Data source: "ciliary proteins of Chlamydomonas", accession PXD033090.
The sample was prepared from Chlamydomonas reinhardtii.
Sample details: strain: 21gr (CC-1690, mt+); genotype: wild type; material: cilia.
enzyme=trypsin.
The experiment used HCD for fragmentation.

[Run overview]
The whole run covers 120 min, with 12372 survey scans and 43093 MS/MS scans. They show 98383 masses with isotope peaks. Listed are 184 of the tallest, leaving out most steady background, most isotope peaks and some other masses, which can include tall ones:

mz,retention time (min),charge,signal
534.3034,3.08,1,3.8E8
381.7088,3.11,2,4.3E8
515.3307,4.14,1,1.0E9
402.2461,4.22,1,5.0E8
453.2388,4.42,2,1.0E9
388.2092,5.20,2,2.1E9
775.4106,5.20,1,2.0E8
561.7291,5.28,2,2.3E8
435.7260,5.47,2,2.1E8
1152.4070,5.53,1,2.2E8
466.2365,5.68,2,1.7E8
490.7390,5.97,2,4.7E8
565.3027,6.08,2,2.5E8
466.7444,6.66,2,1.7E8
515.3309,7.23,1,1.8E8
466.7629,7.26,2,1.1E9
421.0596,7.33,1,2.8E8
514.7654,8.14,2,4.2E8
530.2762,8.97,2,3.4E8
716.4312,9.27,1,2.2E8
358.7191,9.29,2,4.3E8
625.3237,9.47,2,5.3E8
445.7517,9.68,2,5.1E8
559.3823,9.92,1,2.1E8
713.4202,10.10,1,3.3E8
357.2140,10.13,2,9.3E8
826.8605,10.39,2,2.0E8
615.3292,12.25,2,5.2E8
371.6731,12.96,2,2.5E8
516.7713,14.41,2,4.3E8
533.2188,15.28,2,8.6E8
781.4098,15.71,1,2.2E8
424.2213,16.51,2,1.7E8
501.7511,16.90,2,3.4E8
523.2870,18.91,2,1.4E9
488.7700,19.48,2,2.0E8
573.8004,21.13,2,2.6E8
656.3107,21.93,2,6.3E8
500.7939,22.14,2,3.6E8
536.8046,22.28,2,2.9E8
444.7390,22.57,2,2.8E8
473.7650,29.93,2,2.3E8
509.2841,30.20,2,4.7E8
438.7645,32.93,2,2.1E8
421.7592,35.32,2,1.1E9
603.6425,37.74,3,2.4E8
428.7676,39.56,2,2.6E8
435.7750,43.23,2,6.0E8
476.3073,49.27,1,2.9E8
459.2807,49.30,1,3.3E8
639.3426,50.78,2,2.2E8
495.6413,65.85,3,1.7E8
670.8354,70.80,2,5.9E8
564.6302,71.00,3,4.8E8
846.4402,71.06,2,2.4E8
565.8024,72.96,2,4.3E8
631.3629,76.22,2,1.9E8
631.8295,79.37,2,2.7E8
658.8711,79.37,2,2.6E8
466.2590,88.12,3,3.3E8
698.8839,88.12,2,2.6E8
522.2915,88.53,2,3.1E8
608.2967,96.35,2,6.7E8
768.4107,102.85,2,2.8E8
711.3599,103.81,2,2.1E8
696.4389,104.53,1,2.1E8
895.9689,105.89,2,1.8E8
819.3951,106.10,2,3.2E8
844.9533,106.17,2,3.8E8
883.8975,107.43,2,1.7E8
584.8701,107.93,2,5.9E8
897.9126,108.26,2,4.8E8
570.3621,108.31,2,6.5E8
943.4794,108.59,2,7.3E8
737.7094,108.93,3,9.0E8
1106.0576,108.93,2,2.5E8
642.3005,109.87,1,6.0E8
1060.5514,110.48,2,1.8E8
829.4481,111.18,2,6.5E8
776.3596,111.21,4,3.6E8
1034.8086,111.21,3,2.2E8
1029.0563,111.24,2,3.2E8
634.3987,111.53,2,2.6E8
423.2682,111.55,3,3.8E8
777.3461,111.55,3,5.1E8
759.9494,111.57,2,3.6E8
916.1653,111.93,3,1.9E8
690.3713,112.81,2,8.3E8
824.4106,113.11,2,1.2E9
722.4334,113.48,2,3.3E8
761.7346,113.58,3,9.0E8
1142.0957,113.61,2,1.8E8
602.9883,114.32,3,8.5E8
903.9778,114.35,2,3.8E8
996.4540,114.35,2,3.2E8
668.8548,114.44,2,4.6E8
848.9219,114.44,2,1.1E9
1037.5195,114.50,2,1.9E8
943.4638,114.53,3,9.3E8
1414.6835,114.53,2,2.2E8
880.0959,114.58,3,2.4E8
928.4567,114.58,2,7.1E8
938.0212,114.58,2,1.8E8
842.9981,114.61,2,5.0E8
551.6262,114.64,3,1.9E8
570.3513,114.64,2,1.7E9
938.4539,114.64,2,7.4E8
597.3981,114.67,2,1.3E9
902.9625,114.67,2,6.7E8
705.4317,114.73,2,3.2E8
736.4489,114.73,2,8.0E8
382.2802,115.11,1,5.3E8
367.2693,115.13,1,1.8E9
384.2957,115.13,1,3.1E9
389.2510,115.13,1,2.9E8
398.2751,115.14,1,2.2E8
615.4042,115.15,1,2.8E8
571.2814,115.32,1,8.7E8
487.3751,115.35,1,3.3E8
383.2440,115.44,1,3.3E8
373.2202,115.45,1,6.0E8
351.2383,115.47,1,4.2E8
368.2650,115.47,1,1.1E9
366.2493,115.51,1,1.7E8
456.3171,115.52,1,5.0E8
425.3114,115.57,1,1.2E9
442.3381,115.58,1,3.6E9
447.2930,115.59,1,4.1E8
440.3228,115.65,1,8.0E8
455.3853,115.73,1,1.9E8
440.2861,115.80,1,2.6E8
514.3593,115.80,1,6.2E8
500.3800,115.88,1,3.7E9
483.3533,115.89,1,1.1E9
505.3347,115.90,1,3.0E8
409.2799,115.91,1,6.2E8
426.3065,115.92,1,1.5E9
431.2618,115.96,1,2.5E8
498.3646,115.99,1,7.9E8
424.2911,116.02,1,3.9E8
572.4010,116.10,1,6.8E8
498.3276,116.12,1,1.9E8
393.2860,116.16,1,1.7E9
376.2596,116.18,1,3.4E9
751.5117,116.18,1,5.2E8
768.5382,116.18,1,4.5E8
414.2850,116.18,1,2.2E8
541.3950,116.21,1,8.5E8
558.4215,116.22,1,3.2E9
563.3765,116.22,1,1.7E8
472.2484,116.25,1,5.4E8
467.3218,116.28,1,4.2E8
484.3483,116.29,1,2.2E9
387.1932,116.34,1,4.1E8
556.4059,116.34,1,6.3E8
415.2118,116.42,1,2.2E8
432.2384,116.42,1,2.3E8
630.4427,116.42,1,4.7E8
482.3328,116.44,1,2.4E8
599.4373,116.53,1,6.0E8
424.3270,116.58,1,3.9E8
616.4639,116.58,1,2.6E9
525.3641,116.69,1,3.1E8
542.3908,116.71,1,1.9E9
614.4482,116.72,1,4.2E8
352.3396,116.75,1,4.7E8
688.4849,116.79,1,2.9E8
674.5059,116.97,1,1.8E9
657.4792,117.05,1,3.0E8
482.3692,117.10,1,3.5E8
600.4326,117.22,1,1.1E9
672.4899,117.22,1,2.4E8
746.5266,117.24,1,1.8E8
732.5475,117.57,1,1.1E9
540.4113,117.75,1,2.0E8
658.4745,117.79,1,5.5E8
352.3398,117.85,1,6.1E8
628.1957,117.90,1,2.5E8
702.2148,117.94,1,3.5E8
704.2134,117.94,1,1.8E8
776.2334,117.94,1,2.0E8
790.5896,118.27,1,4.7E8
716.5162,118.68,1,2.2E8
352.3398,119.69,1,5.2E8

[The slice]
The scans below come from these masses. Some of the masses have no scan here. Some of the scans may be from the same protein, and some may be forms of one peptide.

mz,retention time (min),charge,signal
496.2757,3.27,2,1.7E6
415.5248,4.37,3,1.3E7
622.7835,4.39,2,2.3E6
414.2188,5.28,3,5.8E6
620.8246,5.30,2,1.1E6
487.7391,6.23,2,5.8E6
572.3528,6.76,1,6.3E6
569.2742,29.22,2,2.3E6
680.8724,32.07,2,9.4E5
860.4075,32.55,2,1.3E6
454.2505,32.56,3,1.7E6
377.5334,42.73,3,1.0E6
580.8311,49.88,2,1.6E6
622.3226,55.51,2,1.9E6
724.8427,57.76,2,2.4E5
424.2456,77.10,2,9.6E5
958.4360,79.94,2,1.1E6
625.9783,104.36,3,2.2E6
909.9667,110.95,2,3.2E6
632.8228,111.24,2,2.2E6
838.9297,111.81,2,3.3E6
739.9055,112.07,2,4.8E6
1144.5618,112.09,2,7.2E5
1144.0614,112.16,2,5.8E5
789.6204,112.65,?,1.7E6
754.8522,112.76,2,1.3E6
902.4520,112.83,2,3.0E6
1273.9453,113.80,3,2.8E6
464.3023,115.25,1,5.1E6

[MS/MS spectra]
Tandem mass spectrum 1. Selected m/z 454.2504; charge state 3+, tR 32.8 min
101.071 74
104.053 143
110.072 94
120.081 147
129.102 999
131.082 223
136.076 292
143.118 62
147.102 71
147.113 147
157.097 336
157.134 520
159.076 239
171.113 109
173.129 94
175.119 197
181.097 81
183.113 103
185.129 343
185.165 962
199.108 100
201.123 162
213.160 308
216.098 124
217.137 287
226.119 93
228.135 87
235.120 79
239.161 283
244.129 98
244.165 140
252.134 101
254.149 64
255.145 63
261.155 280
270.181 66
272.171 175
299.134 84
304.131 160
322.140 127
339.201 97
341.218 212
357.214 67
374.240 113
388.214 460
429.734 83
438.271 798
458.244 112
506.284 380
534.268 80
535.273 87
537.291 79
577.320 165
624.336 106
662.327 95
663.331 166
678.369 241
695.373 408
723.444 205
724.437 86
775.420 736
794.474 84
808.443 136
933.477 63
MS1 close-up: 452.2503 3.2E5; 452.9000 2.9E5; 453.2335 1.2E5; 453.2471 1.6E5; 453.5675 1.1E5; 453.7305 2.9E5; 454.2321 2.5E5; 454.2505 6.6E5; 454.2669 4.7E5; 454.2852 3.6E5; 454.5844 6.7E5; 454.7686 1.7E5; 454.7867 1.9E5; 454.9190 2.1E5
Peptide: GVLSAGTPTAPHPR (0.99)
Interpreted peaks: 110.07 (immonium H); 129.10 (a2); 157.10 (b2); 175.12 (y1); 216.10 (int. SAG); 255.15 (y2-NH3); 270.18 (b3); 272.17 (y2); 339.20 (b4-H2O); 357.21 (b4); 388.21 (y7++); 429.73 (y8-H2O++); 458.24 (y9-H2O++); 506.28 (y4); 577.32 (y5); 678.37 (y6); 775.42 (y7)

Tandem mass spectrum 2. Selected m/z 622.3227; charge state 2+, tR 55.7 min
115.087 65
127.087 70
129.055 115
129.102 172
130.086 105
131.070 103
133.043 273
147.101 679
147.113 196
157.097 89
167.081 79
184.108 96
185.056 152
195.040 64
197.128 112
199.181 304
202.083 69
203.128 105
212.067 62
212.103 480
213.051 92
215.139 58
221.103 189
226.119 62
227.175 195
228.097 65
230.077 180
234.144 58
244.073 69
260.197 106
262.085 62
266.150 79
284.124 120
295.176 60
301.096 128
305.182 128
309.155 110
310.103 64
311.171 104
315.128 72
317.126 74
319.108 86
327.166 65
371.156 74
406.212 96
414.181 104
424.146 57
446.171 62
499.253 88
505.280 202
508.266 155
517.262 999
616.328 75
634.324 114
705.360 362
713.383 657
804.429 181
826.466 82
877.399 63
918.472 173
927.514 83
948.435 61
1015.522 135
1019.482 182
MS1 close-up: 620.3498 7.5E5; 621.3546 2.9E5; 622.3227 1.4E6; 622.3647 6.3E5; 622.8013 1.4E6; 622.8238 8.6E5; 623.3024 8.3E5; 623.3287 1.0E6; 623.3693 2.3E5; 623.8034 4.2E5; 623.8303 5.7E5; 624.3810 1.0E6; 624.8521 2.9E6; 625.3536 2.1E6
Peptide: VGC[Carbamidomethyl]TLPVPDASK (0.99)
Interpreted peaks: 129.10 (a2); 130.09 (y1-NH3); 133.04 (immonium C(cam)); 147.11 (y1); 157.10 (b2); 234.14 (y2); 284.12 (int. PDA); 301.10 (int. GC[Carbamidomethyl]T-H2O); 305.18 (y3); 317.13 (b3); 319.11 (int. GC[Carbamidomethyl]T); 371.16 (int. PDAS); 499.25 (y5-H2O); 517.26 (y5); 616.33 (y6); 713.38 (y7); 826.47 (y8); 927.51 (y9)
Likely interfering peptide: DNPNVAENMLK/2 at m/z 622.80, with 230.08 (b2); 260.20 (y2); 505.28 (y4); 634.32 (y5); 705.36 (y6); 804.43 (y7); 918.47 (y8); 1015.52 (y9)

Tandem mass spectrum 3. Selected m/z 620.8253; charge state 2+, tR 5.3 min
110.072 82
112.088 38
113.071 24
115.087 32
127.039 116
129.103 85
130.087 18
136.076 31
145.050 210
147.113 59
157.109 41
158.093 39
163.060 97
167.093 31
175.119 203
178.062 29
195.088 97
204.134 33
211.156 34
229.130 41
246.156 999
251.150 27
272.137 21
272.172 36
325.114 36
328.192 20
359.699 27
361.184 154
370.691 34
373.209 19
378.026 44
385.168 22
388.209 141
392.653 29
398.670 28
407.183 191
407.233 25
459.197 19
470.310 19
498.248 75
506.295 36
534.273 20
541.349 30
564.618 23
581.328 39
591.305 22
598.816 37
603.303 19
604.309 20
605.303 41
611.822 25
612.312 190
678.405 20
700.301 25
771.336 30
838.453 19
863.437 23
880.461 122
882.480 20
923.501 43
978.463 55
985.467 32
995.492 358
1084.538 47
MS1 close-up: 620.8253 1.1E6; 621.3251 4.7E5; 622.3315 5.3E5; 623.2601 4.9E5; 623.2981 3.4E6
Peptide: RVTIAHSDDAR (0.99)
Interpreted peaks: 110.07 (immonium H); 112.09 (immonium R-NH3); 157.11 (y1-H2O); 158.09 (y1-NH3); 175.12 (y1); 229.13 (y2-NH3); 246.16 (y2); 361.18 (y3); 470.31 (b4); 498.25 (b9++); 541.35 (b5); 611.82 (prec-H2O++); 612.31 (prec-NH3++); 678.41 (b6); 700.30 (y6); 771.34 (y7); 863.44 (b8-NH3); 880.46 (b8); 978.46 (b9-NH3); 985.47 (y9); 995.49 (b9); 1084.54 (y10)

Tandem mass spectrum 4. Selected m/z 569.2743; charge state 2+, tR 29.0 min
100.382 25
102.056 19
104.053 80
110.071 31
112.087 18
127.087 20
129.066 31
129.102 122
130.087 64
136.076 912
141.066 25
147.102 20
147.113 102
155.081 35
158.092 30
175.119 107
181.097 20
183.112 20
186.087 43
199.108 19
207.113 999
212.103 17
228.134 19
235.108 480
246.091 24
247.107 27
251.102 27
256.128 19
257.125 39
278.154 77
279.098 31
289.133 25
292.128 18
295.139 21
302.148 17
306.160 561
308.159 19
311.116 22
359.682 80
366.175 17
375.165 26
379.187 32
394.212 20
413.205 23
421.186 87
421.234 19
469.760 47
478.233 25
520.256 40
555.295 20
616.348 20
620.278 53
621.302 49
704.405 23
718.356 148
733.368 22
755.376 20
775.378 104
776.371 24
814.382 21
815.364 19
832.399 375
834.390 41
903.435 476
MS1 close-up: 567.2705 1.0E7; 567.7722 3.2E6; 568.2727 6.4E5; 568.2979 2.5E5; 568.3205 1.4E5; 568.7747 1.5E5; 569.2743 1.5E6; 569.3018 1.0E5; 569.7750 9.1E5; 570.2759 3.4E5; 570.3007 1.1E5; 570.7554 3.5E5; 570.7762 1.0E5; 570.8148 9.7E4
Peptide: AYAGGPTVDMR (0.99)
Interpreted peaks: 104.05 (immonium M); 112.09 (immonium R-NH3); 127.09 (int. GP-CO); 129.07 (int. AG); 136.08 (immonium Y); 155.08 (int. GP); 158.09 (y1-NH3); 175.12 (y1); 181.10 (int. PT-H2O); 186.09 (int. AGG); 199.11 (int. PT); 207.11 (a2); 212.10 (int. GGP); 235.11 (b2); 256.13 (int. GPT); 289.13 (y2-NH3); 292.13 (int. YAG); 302.15 (y5-H2O++); 306.16 (y2); 359.68 (y6++); 379.19 (y7-H2O++); 413.21 (int. PTVD); 421.19 (y3); 520.26 (y4); 621.30 (y5); 718.36 (y6); 775.38 (y7); 814.38 (b9-H2O); 903.44 (y9)

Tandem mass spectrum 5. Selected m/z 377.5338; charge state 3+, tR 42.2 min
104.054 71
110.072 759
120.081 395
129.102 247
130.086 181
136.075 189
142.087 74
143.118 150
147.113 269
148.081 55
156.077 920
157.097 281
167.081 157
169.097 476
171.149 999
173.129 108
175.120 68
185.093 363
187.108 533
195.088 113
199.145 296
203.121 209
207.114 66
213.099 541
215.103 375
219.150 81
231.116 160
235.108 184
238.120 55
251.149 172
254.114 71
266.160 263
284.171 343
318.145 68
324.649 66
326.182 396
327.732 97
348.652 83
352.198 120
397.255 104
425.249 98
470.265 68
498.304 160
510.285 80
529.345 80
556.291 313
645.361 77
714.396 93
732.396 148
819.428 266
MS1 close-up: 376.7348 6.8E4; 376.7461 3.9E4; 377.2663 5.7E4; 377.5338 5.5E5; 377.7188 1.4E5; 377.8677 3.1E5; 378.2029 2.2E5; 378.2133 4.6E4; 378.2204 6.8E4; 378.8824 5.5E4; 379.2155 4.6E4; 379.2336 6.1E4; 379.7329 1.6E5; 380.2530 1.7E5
Peptide: VDPSSFTLHK (0.99)
Interpreted peaks: 110.07 (immonium H); 120.08 (immonium F); 129.10 (y1-H2O); 130.09 (y1-NH3); 147.11 (y1); 187.11 (a2); 215.10 (b2); 266.16 (y2-H2O); 284.17 (y2); 352.20 (int. TLH); 397.26 (y3); 498.30 (y4); 645.36 (y5); 714.40 (y6-H2O); 732.40 (y6); 819.43 (y7)

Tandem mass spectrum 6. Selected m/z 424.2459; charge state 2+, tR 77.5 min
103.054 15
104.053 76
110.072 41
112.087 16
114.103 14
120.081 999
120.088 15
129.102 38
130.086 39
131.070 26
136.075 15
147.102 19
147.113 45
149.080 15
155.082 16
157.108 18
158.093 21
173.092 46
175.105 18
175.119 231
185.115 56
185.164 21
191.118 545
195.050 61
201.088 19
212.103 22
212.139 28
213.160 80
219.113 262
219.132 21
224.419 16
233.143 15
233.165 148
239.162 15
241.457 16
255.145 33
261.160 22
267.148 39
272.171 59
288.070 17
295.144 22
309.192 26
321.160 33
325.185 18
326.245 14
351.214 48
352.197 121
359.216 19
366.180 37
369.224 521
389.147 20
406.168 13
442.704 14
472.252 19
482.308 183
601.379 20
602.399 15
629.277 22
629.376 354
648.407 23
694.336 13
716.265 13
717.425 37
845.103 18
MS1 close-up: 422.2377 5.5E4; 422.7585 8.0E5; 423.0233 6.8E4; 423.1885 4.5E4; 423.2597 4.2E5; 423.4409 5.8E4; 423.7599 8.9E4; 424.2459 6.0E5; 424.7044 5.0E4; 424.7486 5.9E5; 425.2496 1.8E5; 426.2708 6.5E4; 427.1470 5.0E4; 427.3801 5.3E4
Peptide: AFFIPPR (0.99)
Interpreted peaks: 112.09 (immonium R-NH3); 120.08 (immonium F); 157.11 (y1-H2O); 158.09 (y1-NH3); 175.12 (y1); 191.12 (a2); 219.11 (b2); 233.14 (y4-NH3++); 233.17 (int. FI-CO); 255.15 (y2-NH3); 261.16 (int. FI); 267.15 (int. FF-CO); 272.17 (y2); 295.14 (int. FF); 351.21 (y3-H2O); 352.20 (y3-NH3); 366.18 (b3); 369.22 (y3); 482.31 (y4); 629.38 (y5)

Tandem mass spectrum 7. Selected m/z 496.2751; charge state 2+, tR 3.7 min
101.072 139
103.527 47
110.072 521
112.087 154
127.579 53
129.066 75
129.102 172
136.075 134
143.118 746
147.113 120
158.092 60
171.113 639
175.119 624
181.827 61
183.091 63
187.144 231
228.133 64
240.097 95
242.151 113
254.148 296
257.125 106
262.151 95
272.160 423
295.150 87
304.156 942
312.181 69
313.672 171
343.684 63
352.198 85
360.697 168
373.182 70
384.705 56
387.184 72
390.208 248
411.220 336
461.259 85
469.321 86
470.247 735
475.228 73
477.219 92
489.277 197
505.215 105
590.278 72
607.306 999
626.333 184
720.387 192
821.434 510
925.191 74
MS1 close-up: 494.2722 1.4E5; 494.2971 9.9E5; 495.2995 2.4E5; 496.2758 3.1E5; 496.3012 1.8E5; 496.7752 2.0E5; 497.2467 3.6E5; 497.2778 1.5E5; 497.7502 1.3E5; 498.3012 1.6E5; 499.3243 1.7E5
Peptide: AVTIHGTHR (0.99)
Interpreted peaks: 110.07 (immonium H); 112.09 (immonium R-NH3); 143.12 (a2); 158.09 (y1-NH3); 171.11 (b2); 175.12 (y1); 254.15 (b3-H2O); 272.16 (b3); 295.15 (y2-NH3); 304.16 (y5++); 312.18 (y2); 352.20 (int. TIH); 360.70 (y6++); 411.22 (y7++); 470.25 (y4); 590.28 (y5-NH3); 607.31 (y5); 720.39 (y6); 821.43 (y7)

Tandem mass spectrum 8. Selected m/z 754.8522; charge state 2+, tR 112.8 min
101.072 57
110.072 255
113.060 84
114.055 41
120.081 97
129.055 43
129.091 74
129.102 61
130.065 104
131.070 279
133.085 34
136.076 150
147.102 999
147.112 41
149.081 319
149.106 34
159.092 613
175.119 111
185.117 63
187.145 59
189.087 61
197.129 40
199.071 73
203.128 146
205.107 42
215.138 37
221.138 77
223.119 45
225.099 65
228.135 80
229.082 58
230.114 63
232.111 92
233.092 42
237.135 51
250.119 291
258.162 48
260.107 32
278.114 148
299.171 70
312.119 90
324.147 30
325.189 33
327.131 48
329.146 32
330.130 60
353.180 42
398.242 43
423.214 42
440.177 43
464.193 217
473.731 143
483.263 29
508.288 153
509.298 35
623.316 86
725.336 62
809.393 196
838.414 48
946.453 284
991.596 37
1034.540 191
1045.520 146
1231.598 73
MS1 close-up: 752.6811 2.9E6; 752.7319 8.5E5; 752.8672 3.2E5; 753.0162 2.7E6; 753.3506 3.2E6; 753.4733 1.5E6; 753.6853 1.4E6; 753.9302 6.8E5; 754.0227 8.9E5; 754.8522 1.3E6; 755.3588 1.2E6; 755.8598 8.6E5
Peptide: NYWVHWDSVFR (0.90)
Interpreted peaks: 110.07 (immonium H); 120.08 (immonium F); 136.08 (immonium Y); 159.09 (immonium W); 175.12 (y1); 237.14 (int. VH); 250.12 (a2); 278.11 (b2); 324.15 (int. HW); 423.21 (int. WVH); 464.19 (b3); 473.73 (y7++); 508.29 (y4); 623.32 (y5); 809.39 (y6); 946.45 (y7); 1045.52 (y8); 1231.60 (y9)

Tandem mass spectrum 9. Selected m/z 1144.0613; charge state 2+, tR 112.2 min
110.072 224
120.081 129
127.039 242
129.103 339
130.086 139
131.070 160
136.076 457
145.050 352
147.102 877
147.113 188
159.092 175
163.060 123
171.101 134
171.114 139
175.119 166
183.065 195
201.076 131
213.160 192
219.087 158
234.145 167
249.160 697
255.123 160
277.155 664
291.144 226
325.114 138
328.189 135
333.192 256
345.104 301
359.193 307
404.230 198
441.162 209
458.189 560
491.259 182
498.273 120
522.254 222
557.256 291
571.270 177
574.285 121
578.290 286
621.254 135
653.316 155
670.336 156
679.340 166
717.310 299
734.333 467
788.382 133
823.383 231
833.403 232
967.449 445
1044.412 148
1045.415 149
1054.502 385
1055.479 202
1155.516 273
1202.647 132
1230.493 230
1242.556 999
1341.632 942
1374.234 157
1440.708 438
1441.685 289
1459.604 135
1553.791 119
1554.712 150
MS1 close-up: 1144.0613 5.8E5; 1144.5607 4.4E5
Peptide: LYINDDLVVSTSGSGSTSSAWK (0.99)
Interpreted peaks: 129.10 (y1-H2O); 130.09 (y1-NH3); 136.08 (immonium Y); 147.11 (y1); 159.09 (immonium W); 213.16 (int. LV); 249.16 (a2); 277.16 (b2); 328.19 (int. DLV); 333.19 (y2); 345.10 (int. NDD); 404.23 (y3); 458.19 (int. INDD); 491.26 (y4); 578.29 (y5); 679.34 (y6); 717.31 (b6-NH3); 734.33 (b6); 823.38 (y8); 967.45 (y10); 1155.52 (y12); 1242.56 (y13); 1341.63 (y14); 1440.71 (y15); 1553.79 (y16)

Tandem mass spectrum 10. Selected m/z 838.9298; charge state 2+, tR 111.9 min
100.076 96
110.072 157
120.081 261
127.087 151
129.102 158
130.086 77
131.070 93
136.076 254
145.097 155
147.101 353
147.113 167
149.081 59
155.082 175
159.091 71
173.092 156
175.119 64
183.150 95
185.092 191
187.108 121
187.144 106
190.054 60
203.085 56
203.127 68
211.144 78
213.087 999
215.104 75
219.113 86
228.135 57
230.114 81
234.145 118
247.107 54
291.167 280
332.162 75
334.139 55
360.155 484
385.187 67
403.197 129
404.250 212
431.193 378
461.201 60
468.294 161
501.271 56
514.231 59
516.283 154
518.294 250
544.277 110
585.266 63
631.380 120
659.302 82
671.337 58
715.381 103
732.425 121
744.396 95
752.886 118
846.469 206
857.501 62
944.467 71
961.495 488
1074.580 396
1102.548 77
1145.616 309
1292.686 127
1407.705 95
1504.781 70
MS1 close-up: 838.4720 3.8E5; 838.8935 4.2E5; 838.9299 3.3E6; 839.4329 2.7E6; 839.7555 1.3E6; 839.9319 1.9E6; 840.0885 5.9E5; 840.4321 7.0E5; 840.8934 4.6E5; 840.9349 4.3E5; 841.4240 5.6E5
Peptide: ATPDFALDNTLNLGSK (0.99)
Interpreted peaks: 120.08 (immonium F); 129.10 (y1-H2O); 130.09 (y1-NH3); 145.10 (a2); 147.11 (y1); 155.08 (b2-H2O); 173.09 (b2); 185.09 (int. PD-CO); 213.09 (int. PD); 219.11 (int. FA); 228.14 (int. LN); 234.15 (y2); 291.17 (y3); 334.14 (int. DFA); 360.16 (int. PDF); 404.25 (y4); 431.19 (int. PDFA); 461.20 (int. TPDF); 501.27 (y5-NH3); 514.23 (b5-H2O); 518.29 (y5); 544.28 (int. PDFAL); 585.27 (b6-H2O); 631.38 (y6); 659.30 (int. PDFALD); 732.43 (y7); 752.89 (y14++); 846.47 (y8); 944.47 (y9-NH3); 961.50 (y9); 1074.58 (y10); 1145.62 (y11); 1292.69 (y12); 1407.71 (y13)

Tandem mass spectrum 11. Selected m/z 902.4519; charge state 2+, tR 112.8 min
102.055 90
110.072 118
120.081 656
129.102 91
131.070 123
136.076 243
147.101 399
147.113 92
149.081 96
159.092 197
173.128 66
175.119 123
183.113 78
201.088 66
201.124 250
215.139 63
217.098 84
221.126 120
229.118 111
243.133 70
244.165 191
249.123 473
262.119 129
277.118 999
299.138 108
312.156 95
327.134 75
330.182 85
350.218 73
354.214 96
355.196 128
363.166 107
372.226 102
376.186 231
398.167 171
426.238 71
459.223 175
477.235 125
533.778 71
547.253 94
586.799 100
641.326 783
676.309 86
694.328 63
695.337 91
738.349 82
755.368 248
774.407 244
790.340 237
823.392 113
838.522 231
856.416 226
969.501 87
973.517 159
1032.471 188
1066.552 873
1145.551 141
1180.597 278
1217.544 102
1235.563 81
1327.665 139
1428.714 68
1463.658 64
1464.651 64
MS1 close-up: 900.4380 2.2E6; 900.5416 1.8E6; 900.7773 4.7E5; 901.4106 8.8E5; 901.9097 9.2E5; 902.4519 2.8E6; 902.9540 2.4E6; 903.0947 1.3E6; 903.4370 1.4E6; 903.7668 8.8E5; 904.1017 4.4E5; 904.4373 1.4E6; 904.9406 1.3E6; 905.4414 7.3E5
Peptide: FEVTFNPLTNPGDQPK (0.99)
Interpreted peaks: 102.06 (immonium E); 120.08 (immonium F); 129.10 (y1-H2O); 147.11 (y1); 173.13 (int. VT-CO); 183.11 (int. VT-H2O); 201.12 (int. VT); 215.14 (int. LT); 229.12 (int. EV); 244.17 (y2); 249.12 (a2); 262.12 (int. FN); 277.12 (b2); 354.21 (y3-H2O); 355.20 (y3-NH3); 363.17 (int. TFN); 372.23 (y3); 376.19 (b3); 398.17 (int. PGDQ); 426.24 (int. NPLT); 459.22 (b4-H2O); 477.24 (b4); 533.78 (y10++); 641.33 (y6); 738.35 (b6); 755.37 (y7); 856.42 (y8); 969.50 (y9); 1066.55 (y10); 1180.60 (y11); 1327.67 (y12); 1428.71 (y13)

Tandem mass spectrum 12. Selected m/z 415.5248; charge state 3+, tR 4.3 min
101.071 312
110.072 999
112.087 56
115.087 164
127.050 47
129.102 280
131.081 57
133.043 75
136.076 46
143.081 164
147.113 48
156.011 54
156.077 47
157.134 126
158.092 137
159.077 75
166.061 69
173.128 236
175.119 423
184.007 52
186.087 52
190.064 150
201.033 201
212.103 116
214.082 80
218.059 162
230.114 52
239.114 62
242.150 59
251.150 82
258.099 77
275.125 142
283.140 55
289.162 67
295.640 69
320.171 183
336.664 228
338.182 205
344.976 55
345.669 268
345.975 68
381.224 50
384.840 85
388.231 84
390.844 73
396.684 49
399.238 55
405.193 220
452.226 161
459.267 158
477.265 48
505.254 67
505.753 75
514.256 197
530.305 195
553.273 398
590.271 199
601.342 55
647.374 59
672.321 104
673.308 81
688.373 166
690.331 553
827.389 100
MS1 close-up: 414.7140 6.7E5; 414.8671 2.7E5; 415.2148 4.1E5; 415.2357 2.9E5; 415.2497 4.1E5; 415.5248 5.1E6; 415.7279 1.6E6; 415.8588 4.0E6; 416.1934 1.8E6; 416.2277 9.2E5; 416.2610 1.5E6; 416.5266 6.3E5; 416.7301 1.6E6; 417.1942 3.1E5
Peptide: GC[Carbamidomethyl]SIHHTYNR (0.99)
Interpreted peaks: 110.07 (immonium H); 112.09 (immonium R-NH3); 133.04 (immonium C(cam)); 136.08 (immonium Y); 158.09 (y1-NH3); 175.12 (y1); 190.06 (a2); 218.06 (b2); 239.11 (int. HT); 251.15 (int. IH); 275.13 (int. HH); 289.16 (y2); 320.17 (int. SIH-H2O); 336.66 (y5-H2O++); 338.18 (int. SIH); 345.67 (y5++); 405.19 (y6-H2O++); 452.23 (y3); 505.25 (y8-H2O++); 505.75 (y8-H2O++ isotope); 514.26 (y8++); 553.27 (y4); 672.32 (y5-H2O); 673.31 (y5-NH3); 690.33 (y5); 827.39 (y6)

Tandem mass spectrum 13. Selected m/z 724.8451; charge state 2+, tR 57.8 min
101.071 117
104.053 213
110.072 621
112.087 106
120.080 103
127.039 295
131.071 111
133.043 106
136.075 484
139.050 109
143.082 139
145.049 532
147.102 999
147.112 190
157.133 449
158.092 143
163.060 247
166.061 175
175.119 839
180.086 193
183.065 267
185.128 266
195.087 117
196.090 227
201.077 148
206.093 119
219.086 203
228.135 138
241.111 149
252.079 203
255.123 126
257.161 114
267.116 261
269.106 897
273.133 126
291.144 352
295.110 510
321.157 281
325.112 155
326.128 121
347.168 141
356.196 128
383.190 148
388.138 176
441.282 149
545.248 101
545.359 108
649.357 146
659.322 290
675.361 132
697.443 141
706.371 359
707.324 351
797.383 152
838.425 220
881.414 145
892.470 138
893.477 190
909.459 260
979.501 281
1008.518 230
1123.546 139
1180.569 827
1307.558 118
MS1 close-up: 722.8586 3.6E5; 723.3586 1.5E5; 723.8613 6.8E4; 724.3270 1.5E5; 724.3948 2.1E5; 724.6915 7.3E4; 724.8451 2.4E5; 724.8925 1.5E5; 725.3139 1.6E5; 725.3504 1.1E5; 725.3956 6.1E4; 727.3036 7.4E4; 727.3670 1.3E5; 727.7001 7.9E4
Peptide: MHGDVAYQSWVR (0.99)
Interpreted peaks: 101.07 (immonium Q); 104.05 (immonium M); 110.07 (immonium H); 112.09 (immonium R-NH3); 136.08 (immonium Y); 158.09 (y1-NH3); 175.12 (y1); 241.11 (a2); 257.16 (y2-NH3); 269.11 (b2); 326.13 (b3); 659.32 (y11++); 675.36 (y5); 838.43 (y6); 909.46 (y7); 1008.52 (y8); 1123.55 (y9); 1180.57 (y10)

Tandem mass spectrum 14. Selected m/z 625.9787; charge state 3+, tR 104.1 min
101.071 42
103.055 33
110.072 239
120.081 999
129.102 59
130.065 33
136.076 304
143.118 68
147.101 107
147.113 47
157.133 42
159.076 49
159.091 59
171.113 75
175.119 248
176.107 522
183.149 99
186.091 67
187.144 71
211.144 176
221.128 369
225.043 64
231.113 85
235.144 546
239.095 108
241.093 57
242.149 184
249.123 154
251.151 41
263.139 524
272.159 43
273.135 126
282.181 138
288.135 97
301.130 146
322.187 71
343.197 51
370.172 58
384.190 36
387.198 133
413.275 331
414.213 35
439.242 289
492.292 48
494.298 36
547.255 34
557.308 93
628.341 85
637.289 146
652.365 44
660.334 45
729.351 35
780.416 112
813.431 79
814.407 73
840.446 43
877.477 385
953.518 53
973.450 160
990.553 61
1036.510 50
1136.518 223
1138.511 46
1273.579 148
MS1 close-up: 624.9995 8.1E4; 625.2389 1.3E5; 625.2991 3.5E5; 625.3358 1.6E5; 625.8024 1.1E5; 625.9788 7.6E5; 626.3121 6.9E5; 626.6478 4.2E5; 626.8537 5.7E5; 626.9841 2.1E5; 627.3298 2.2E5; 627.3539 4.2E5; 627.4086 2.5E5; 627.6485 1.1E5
Peptide: FTGIAIHYC[Carbamidomethyl]GQAGLPDR (0.99)
Interpreted peaks: 101.07 (immonium Q); 110.07 (immonium H); 120.08 (immonium F); 136.08 (immonium Y); 143.12 (int. GI-CO); 159.08 (int. TG); 171.11 (int. GI); 175.12 (y1); 183.15 (int. LP-CO); 211.14 (int. LP); 221.13 (a2); 231.11 (b2-H2O); 242.15 (int. GIA); 249.12 (b2); 251.15 (int. IH); 272.16 (int. TGI); 273.14 (int. HY-CO); 288.14 (b3-H2O); 301.13 (int. HY); 322.19 (int. AIH); 343.20 (int. TGIA); 370.17 (y3-NH3); 387.20 (y3); 414.21 (int. IHY); 557.31 (y5); 628.34 (y6); 637.29 (y11++); 729.35 (y13++); 813.43 (y8); 814.41 (y15++); 973.45 (y9); 1136.52 (y10); 1273.58 (y11)

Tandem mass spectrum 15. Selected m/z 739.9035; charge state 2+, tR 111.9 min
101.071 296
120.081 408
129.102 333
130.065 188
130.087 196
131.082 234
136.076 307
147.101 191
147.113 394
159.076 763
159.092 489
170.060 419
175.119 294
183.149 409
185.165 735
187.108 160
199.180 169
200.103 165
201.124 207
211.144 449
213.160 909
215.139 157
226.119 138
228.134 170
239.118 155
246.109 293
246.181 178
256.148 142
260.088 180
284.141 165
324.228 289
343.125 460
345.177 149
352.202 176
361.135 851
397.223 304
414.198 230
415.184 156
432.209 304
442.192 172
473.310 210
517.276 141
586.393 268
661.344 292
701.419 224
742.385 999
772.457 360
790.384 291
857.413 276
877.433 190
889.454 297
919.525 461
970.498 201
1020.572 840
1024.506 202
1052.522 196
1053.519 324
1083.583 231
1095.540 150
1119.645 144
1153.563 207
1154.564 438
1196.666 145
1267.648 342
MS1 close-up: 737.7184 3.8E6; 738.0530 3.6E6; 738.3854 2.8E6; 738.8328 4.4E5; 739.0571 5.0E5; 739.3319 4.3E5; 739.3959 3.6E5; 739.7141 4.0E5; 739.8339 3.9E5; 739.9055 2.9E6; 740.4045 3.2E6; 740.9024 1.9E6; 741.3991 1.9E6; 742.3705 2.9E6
Peptide: IVITYVEWTGAAR (0.99)
Interpreted peaks: 136.08 (immonium Y); 159.09 (immonium W); 175.12 (y1); 185.17 (a2); 200.10 (int. GAA); 213.16 (b2); 661.34 (y6); 790.38 (y7); 889.45 (y8); 1052.52 (y9); 1153.56 (y10)

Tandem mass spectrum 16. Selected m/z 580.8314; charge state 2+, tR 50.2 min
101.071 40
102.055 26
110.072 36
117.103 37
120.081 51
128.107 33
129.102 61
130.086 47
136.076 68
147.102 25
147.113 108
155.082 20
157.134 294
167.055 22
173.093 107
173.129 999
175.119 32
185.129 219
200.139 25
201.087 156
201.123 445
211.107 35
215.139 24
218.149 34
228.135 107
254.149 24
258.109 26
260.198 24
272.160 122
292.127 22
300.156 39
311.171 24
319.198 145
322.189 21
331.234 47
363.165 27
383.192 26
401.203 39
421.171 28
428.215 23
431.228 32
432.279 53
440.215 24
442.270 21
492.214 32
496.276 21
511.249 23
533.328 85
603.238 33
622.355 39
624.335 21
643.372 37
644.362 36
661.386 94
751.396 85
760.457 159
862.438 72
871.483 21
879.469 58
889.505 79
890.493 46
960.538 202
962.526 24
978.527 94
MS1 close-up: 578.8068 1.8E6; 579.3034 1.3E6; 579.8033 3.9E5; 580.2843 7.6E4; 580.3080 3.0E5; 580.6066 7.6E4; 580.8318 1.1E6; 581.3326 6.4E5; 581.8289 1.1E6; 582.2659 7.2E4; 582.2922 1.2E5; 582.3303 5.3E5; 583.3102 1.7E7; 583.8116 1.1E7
Peptide: SLAEVQTITAK (0.99)
Interpreted peaks: 101.07 (immonium Q); 102.06 (immonium E); 129.10 (y1-H2O); 130.09 (y1-NH3); 147.11 (y1); 155.08 (int. TA-H2O); 157.13 (int. LA-CO); 173.09 (int. TA); 173.13 (a2); 185.13 (int. LA); 200.14 (y2-H2O); 201.09 (int. AE); 201.12 (b2); 215.14 (int. TI); 218.15 (y2); 228.14 (int. VQ); 254.15 (b3-H2O); 272.16 (b3); 300.16 (int. AEV); 319.20 (y3); 322.19 (y6-H2O++); 383.19 (b4-H2O); 401.20 (b4); 428.22 (int. AEVQ); 432.28 (y4); 533.33 (y5); 643.37 (y6-H2O); 644.36 (y6-NH3); 661.39 (y6); 760.46 (y7); 871.48 (y8-H2O); 889.51 (y8); 960.54 (y9)

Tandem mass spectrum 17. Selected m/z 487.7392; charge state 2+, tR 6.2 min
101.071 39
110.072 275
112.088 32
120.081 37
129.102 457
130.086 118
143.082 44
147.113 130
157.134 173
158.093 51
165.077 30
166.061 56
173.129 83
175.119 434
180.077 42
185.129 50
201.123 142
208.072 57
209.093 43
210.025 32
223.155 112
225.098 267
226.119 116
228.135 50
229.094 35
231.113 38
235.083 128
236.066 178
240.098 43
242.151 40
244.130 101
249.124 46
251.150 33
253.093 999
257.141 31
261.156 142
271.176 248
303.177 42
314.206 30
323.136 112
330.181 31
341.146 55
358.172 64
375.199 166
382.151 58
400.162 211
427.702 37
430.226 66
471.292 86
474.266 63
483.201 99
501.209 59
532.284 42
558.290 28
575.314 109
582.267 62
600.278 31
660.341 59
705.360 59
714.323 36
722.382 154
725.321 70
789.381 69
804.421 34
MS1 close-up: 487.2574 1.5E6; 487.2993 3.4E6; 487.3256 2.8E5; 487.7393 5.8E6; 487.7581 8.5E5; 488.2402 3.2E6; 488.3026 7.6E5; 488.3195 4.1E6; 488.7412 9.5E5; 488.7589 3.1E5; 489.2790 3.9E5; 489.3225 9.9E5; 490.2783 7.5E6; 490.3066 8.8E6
Peptide: DHFTVNNK (0.99)
Interpreted peaks: 110.07 (immonium H); 120.08 (immonium F); 129.10 (y1-H2O); 130.09 (y1-NH3); 147.11 (y1); 173.13 (int. TV-CO); 201.12 (int. TV); 225.10 (a2); 229.09 (int. NN); 231.11 (int. FT-H2O); 235.08 (b2-H2O); 244.13 (y2-NH3); 249.12 (int. FT); 253.09 (b2); 261.16 (y2); 358.17 (y3-NH3); 375.20 (y3); 382.15 (b3-H2O); 400.16 (b3); 430.23 (y7++); 474.27 (y4); 483.20 (b4-H2O); 501.21 (b4); 558.29 (y5-NH3); 575.31 (y5); 582.27 (b5-H2O); 600.28 (b5); 705.36 (y6-NH3); 714.32 (b6); 722.38 (y6)

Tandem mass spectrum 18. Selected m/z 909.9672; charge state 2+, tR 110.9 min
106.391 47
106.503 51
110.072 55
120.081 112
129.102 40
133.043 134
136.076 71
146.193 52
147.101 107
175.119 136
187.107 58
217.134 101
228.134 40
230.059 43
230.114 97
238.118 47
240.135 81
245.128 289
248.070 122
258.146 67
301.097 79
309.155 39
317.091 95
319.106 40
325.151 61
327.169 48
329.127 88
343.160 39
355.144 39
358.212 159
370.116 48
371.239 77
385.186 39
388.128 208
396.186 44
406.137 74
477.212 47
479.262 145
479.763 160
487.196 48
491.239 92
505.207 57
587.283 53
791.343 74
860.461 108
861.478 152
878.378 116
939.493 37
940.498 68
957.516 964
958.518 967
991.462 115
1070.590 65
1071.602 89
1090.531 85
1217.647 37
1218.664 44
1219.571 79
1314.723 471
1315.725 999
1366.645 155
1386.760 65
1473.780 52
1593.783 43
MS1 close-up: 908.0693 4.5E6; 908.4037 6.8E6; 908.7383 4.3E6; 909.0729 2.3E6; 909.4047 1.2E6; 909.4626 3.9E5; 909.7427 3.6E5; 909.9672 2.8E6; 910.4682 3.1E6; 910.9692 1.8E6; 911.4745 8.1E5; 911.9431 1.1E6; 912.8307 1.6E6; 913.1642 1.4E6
Peptide: VSC[Carbamidomethyl]SAPFLPPGTAYPVR (0.99)
Interpreted peaks: 120.08 (immonium F); 133.04 (immonium C(cam)); 136.08 (immonium Y); 175.12 (y1); 187.11 (b2); 230.11 (int. GTA); 301.10 (int. C[Carbamidomethyl]SA-H2O); 319.11 (int. C[Carbamidomethyl]SA); 327.17 (int. PGTA); 329.13 (b3-H2O); 358.21 (int. PFL); 371.24 (y3); 406.14 (int. SC[Carbamidomethyl]SA); 477.21 (a5); 479.26 (y9++); 479.76 (y9++ isotope); 487.20 (b5-H2O); 505.21 (b5); 587.28 (int. PPGTAY); 860.46 (y8); 939.49 (y9-H2O); 940.50 (y9-NH3); 957.52 (y9); 958.52 (y9 isotope); 1070.59 (y10); 1314.72 (y12)

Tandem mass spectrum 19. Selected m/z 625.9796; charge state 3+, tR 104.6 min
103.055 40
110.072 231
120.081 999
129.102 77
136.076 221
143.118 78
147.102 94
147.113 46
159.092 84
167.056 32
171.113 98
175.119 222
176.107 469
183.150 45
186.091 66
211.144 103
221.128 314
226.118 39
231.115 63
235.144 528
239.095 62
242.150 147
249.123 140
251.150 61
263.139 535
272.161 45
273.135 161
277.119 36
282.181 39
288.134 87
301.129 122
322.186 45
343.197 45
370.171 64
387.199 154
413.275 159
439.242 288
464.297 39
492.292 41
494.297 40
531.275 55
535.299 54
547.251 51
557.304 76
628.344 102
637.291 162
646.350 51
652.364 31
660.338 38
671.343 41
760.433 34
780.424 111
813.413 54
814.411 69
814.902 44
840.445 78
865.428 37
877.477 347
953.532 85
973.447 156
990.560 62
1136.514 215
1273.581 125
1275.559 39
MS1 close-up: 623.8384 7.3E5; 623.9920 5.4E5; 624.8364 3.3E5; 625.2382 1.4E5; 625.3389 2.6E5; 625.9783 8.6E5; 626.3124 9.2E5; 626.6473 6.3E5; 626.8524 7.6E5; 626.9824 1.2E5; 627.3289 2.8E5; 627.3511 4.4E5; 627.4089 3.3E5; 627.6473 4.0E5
Same precursor as scan 14. Recurring here: that scan's y5, y6, y8, y9, y10, y11, y11++ and y15++.
Peptide: FTGIAIHYC[Carbamidomethyl]GQAGLPDR (0.99)
Interpreted peaks: 110.07 (immonium H); 120.08 (immonium F); 136.08 (immonium Y); 143.12 (int. GI-CO); 171.11 (int. GI); 175.12 (y1); 183.15 (int. LP-CO); 211.14 (int. LP); 221.13 (a2); 231.12 (b2-H2O); 242.15 (int. GIA); 249.12 (b2); 251.15 (int. IH); 272.16 (int. TGI); 273.14 (int. HY-CO); 288.13 (b3-H2O); 301.13 (int. HY); 322.19 (int. AIH); 343.20 (int. TGIA); 370.17 (y3-NH3); 387.20 (y3); 557.30 (y5); 628.34 (y6); 637.29 (y11++); 813.41 (y8); 814.41 (y15++); 973.45 (y9); 1136.51 (y10); 1273.58 (y11)

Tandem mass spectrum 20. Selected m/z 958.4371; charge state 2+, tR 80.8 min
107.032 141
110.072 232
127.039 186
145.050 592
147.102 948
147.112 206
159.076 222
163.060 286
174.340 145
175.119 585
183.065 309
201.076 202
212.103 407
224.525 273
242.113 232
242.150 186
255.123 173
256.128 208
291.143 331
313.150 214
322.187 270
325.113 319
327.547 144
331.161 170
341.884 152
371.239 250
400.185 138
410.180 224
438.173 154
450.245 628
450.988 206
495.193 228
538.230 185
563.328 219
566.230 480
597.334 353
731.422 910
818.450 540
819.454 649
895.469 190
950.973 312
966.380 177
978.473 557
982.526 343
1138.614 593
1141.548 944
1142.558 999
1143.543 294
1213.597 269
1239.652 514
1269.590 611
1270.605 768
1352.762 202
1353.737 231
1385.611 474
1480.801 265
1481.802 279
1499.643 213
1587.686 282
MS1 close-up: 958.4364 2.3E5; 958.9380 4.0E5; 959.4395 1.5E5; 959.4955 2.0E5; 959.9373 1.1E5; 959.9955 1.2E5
Peptide: GTATSNDGAYC[Carbamidomethyl]SPALQFR (0.99)
Interpreted peaks: 159.08 (b2); 175.12 (y1); 212.10 (b3-H2O); 256.13 (int. SPA); 313.15 (b4-H2O); 322.19 (y2); 331.16 (b4); 400.19 (b5-H2O); 450.25 (y3); 563.33 (y4); 731.42 (y6); 818.45 (y7); 978.47 (y8); 1141.55 (y9); 1142.56 (y9 isotope); 1269.59 (y11); 1270.61 (y11 isotope)

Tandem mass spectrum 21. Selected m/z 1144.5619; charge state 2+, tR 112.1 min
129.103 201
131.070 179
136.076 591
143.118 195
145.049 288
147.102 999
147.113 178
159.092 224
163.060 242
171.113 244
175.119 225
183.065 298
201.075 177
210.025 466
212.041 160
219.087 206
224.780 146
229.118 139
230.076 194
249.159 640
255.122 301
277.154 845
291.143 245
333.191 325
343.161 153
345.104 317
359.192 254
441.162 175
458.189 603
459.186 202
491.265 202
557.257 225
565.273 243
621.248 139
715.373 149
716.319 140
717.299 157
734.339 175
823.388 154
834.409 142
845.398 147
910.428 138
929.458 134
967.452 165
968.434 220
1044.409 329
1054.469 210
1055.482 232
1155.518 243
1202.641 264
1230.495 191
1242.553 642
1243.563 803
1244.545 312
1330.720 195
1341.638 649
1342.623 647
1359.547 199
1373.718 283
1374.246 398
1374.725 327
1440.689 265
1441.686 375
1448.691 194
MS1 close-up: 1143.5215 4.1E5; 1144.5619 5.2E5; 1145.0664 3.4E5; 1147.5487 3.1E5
Peptide: LYINDDLVVSTSGSGSTSSAWK via the M+1 peak (0.99)
Interpreted peaks: 129.10 (y1-H2O); 136.08 (immonium Y); 147.11 (y1); 159.09 (immonium W); 249.16 (a2); 277.15 (b2); 333.19 (y2); 343.16 (int. IND); 345.10 (int. NDD); 458.19 (int. INDD); 491.27 (y4); 716.32 (b6-H2O); 717.30 (b6-NH3); 734.34 (b6); 823.39 (y8); 910.43 (y9); 929.46 (b8-NH3); 967.45 (y10); 1054.47 (y11); 1155.52 (y12); 1242.55 (y13); 1243.56 (y13 isotope); 1341.64 (y14); 1440.69 (y15); 1441.69 (y15 isotope)

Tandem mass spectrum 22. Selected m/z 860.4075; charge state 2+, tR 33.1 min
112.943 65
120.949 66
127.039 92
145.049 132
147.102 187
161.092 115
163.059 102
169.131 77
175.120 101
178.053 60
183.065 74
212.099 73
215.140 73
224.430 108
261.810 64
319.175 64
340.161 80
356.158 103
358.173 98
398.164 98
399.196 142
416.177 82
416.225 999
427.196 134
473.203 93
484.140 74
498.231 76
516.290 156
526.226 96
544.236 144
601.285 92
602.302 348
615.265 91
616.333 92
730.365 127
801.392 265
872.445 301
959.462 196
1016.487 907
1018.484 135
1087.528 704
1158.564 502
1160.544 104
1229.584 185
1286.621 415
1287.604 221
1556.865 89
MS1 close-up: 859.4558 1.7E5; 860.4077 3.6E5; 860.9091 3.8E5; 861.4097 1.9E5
Peptide: TSSGTGAAAGSAAQWPSGR (0.99)
Interpreted peaks: 161.09 (a2); 175.12 (y1); 319.18 (y3); 358.17 (int. SAAQ); 399.20 (y4-NH3); 416.18 (b5-H2O); 416.23 (y4); 473.20 (b6-H2O); 544.24 (b7-H2O); 602.30 (y5); 615.27 (b8-H2O); 730.37 (y6); 801.39 (y7); 872.45 (y8); 959.46 (y9); 1016.49 (y10); 1087.53 (y11); 1158.56 (y12); 1229.58 (y13); 1286.62 (y14)

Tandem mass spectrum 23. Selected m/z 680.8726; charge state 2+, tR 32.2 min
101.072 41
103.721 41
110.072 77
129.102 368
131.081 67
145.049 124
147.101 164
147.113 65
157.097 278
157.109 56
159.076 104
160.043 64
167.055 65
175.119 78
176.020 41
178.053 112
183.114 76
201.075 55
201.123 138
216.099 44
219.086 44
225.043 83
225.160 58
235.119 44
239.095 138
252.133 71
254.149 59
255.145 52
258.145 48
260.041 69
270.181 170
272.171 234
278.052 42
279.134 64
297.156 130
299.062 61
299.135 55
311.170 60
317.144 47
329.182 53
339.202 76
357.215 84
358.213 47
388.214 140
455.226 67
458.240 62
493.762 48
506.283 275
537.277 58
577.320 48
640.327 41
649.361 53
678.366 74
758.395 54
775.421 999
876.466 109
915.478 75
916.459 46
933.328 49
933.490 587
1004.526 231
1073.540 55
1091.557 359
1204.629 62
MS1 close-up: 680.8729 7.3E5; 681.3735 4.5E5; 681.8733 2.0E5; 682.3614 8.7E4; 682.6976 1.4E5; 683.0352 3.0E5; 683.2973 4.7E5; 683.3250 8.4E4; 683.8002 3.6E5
Same neutral mass as scan 1, at another charge. The peaks in common include that scan's b4, y1, y2, y4, y5, y6, y7 and y7++.
Peptide: GVLSAGTPTAPHPR (0.99)
Interpreted peaks: 110.07 (immonium H); 129.10 (a2); 131.08 (int. SA-CO); 157.10 (b2); 157.11 (y1-H2O); 159.08 (int. SA); 175.12 (y1); 183.11 (int. LS-H2O); 201.12 (int. LS); 216.10 (int. SAG); 235.12 (int. PH); 255.15 (y2-NH3); 270.18 (b3); 272.17 (y2); 317.14 (int. SAGT); 329.18 (int. LSAG); 339.20 (b4-H2O); 357.22 (b4); 388.21 (y7++); 458.24 (y9-H2O++); 493.76 (y10-H2O++); 506.28 (y4); 537.28 (y11-H2O++); 577.32 (y5); 678.37 (y6); 758.40 (y7-NH3); 775.42 (y7); 876.47 (y8); 915.48 (y9-H2O); 916.46 (y9-NH3); 933.49 (y9); 1004.53 (y10); 1073.54 (y11-H2O); 1091.56 (y11)

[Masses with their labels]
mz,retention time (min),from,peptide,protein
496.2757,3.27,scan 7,AVTIHGTHR,Fibrocystin-L (A0A2K3DKH4)
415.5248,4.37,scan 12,GC[Carbamidomethyl]SIHHTYNR,Fibrocystin-L (A0A2K3DKH4)
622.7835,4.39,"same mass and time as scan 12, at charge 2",GC[Carbamidomethyl]SIHHTYNR,Fibrocystin-L (A0A2K3DKH4)
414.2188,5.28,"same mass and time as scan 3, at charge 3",RVTIAHSDDAR,Fibrocystin-L (A0A2K3DKH4)
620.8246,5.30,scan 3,RVTIAHSDDAR,Fibrocystin-L (A0A2K3DKH4)
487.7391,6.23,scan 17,DHFTVNNK,Fibrocystin-L (A0A2K3DKH4)
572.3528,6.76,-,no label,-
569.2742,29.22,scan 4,AYAGGPTVDMR,Fibrocystin-L (A0A2K3DKH4)
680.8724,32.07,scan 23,GVLSAGTPTAPHPR,Fibrocystin-L (A0A2K3DKH4)
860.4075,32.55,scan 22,TSSGTGAAAGSAAQWPSGR,Fibrocystin-L (A0A2K3DKH4)
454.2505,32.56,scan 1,GVLSAGTPTAPHPR,Fibrocystin-L (A0A2K3DKH4)
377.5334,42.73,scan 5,VDPSSFTLHK,Fibrocystin-L (A0A2K3DKH4)
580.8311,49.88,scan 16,SLAEVQTITAK,Fibrocystin-L (A0A2K3DKH4)
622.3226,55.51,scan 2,VGC[Carbamidomethyl]TLPVPDASK,Fibrocystin-L (A0A2K3DKH4)
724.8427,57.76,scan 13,MHGDVAYQSWVR,Fibrocystin-L (A0A2K3DKH4)
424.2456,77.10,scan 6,AFFIPPR,Fibrocystin-L (A0A2K3DKH4)
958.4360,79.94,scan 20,GTATSNDGAYC[Carbamidomethyl]SPALQFR,Fibrocystin-L (A0A2K3DKH4)
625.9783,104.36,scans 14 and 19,FTGIAIHYC[Carbamidomethyl]GQAGLPDR,Fibrocystin-L (A0A2K3DKH4)
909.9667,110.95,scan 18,VSC[Carbamidomethyl]SAPFLPPGTAYPVR,Fibrocystin-L (A0A2K3DKH4)
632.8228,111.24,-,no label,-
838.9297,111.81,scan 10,ATPDFALDNTLNLGSK,Fibrocystin-L (A0A2K3DKH4)
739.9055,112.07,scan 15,IVITYVEWTGAAR,Fibrocystin-L (A0A2K3DKH4)
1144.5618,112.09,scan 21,LYINDDLVVSTSGSGSTSSAWK via the M+1 peak,Fibrocystin-L (A0A2K3DKH4)
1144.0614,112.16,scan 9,LYINDDLVVSTSGSGSTSSAWK,Fibrocystin-L (A0A2K3DKH4)
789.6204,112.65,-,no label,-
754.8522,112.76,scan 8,NYWVHWDSVFR,Fibrocystin-L (A0A2K3DKH4)
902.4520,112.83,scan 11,FEVTFNPLTNPGDQPK,Fibrocystin-L (A0A2K3DKH4)
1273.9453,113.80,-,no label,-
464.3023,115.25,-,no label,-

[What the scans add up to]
- Scans 1, 2, 3, 4, 5, 6, 7, 8, 9, 10, 11, 12, 13, 14, 15, 16, 17, 18, 19, 20, 21, 22 and 23: 20 peptides of Fibrocystin-L (CHLRE_07g340450v5, A0A2K3DKH4). These scans cover residues 193-204, 392-398, 490-500, 524-534, 836-851, 1609-1630, 1639-1651, 1823-1839, 2583-2613, 2834-2852, 2985-3002, 3051-3071, 3092-3099, 3251-3264, 3275-3290, 3384-3394 and 3436-3452 of its 4952 residues.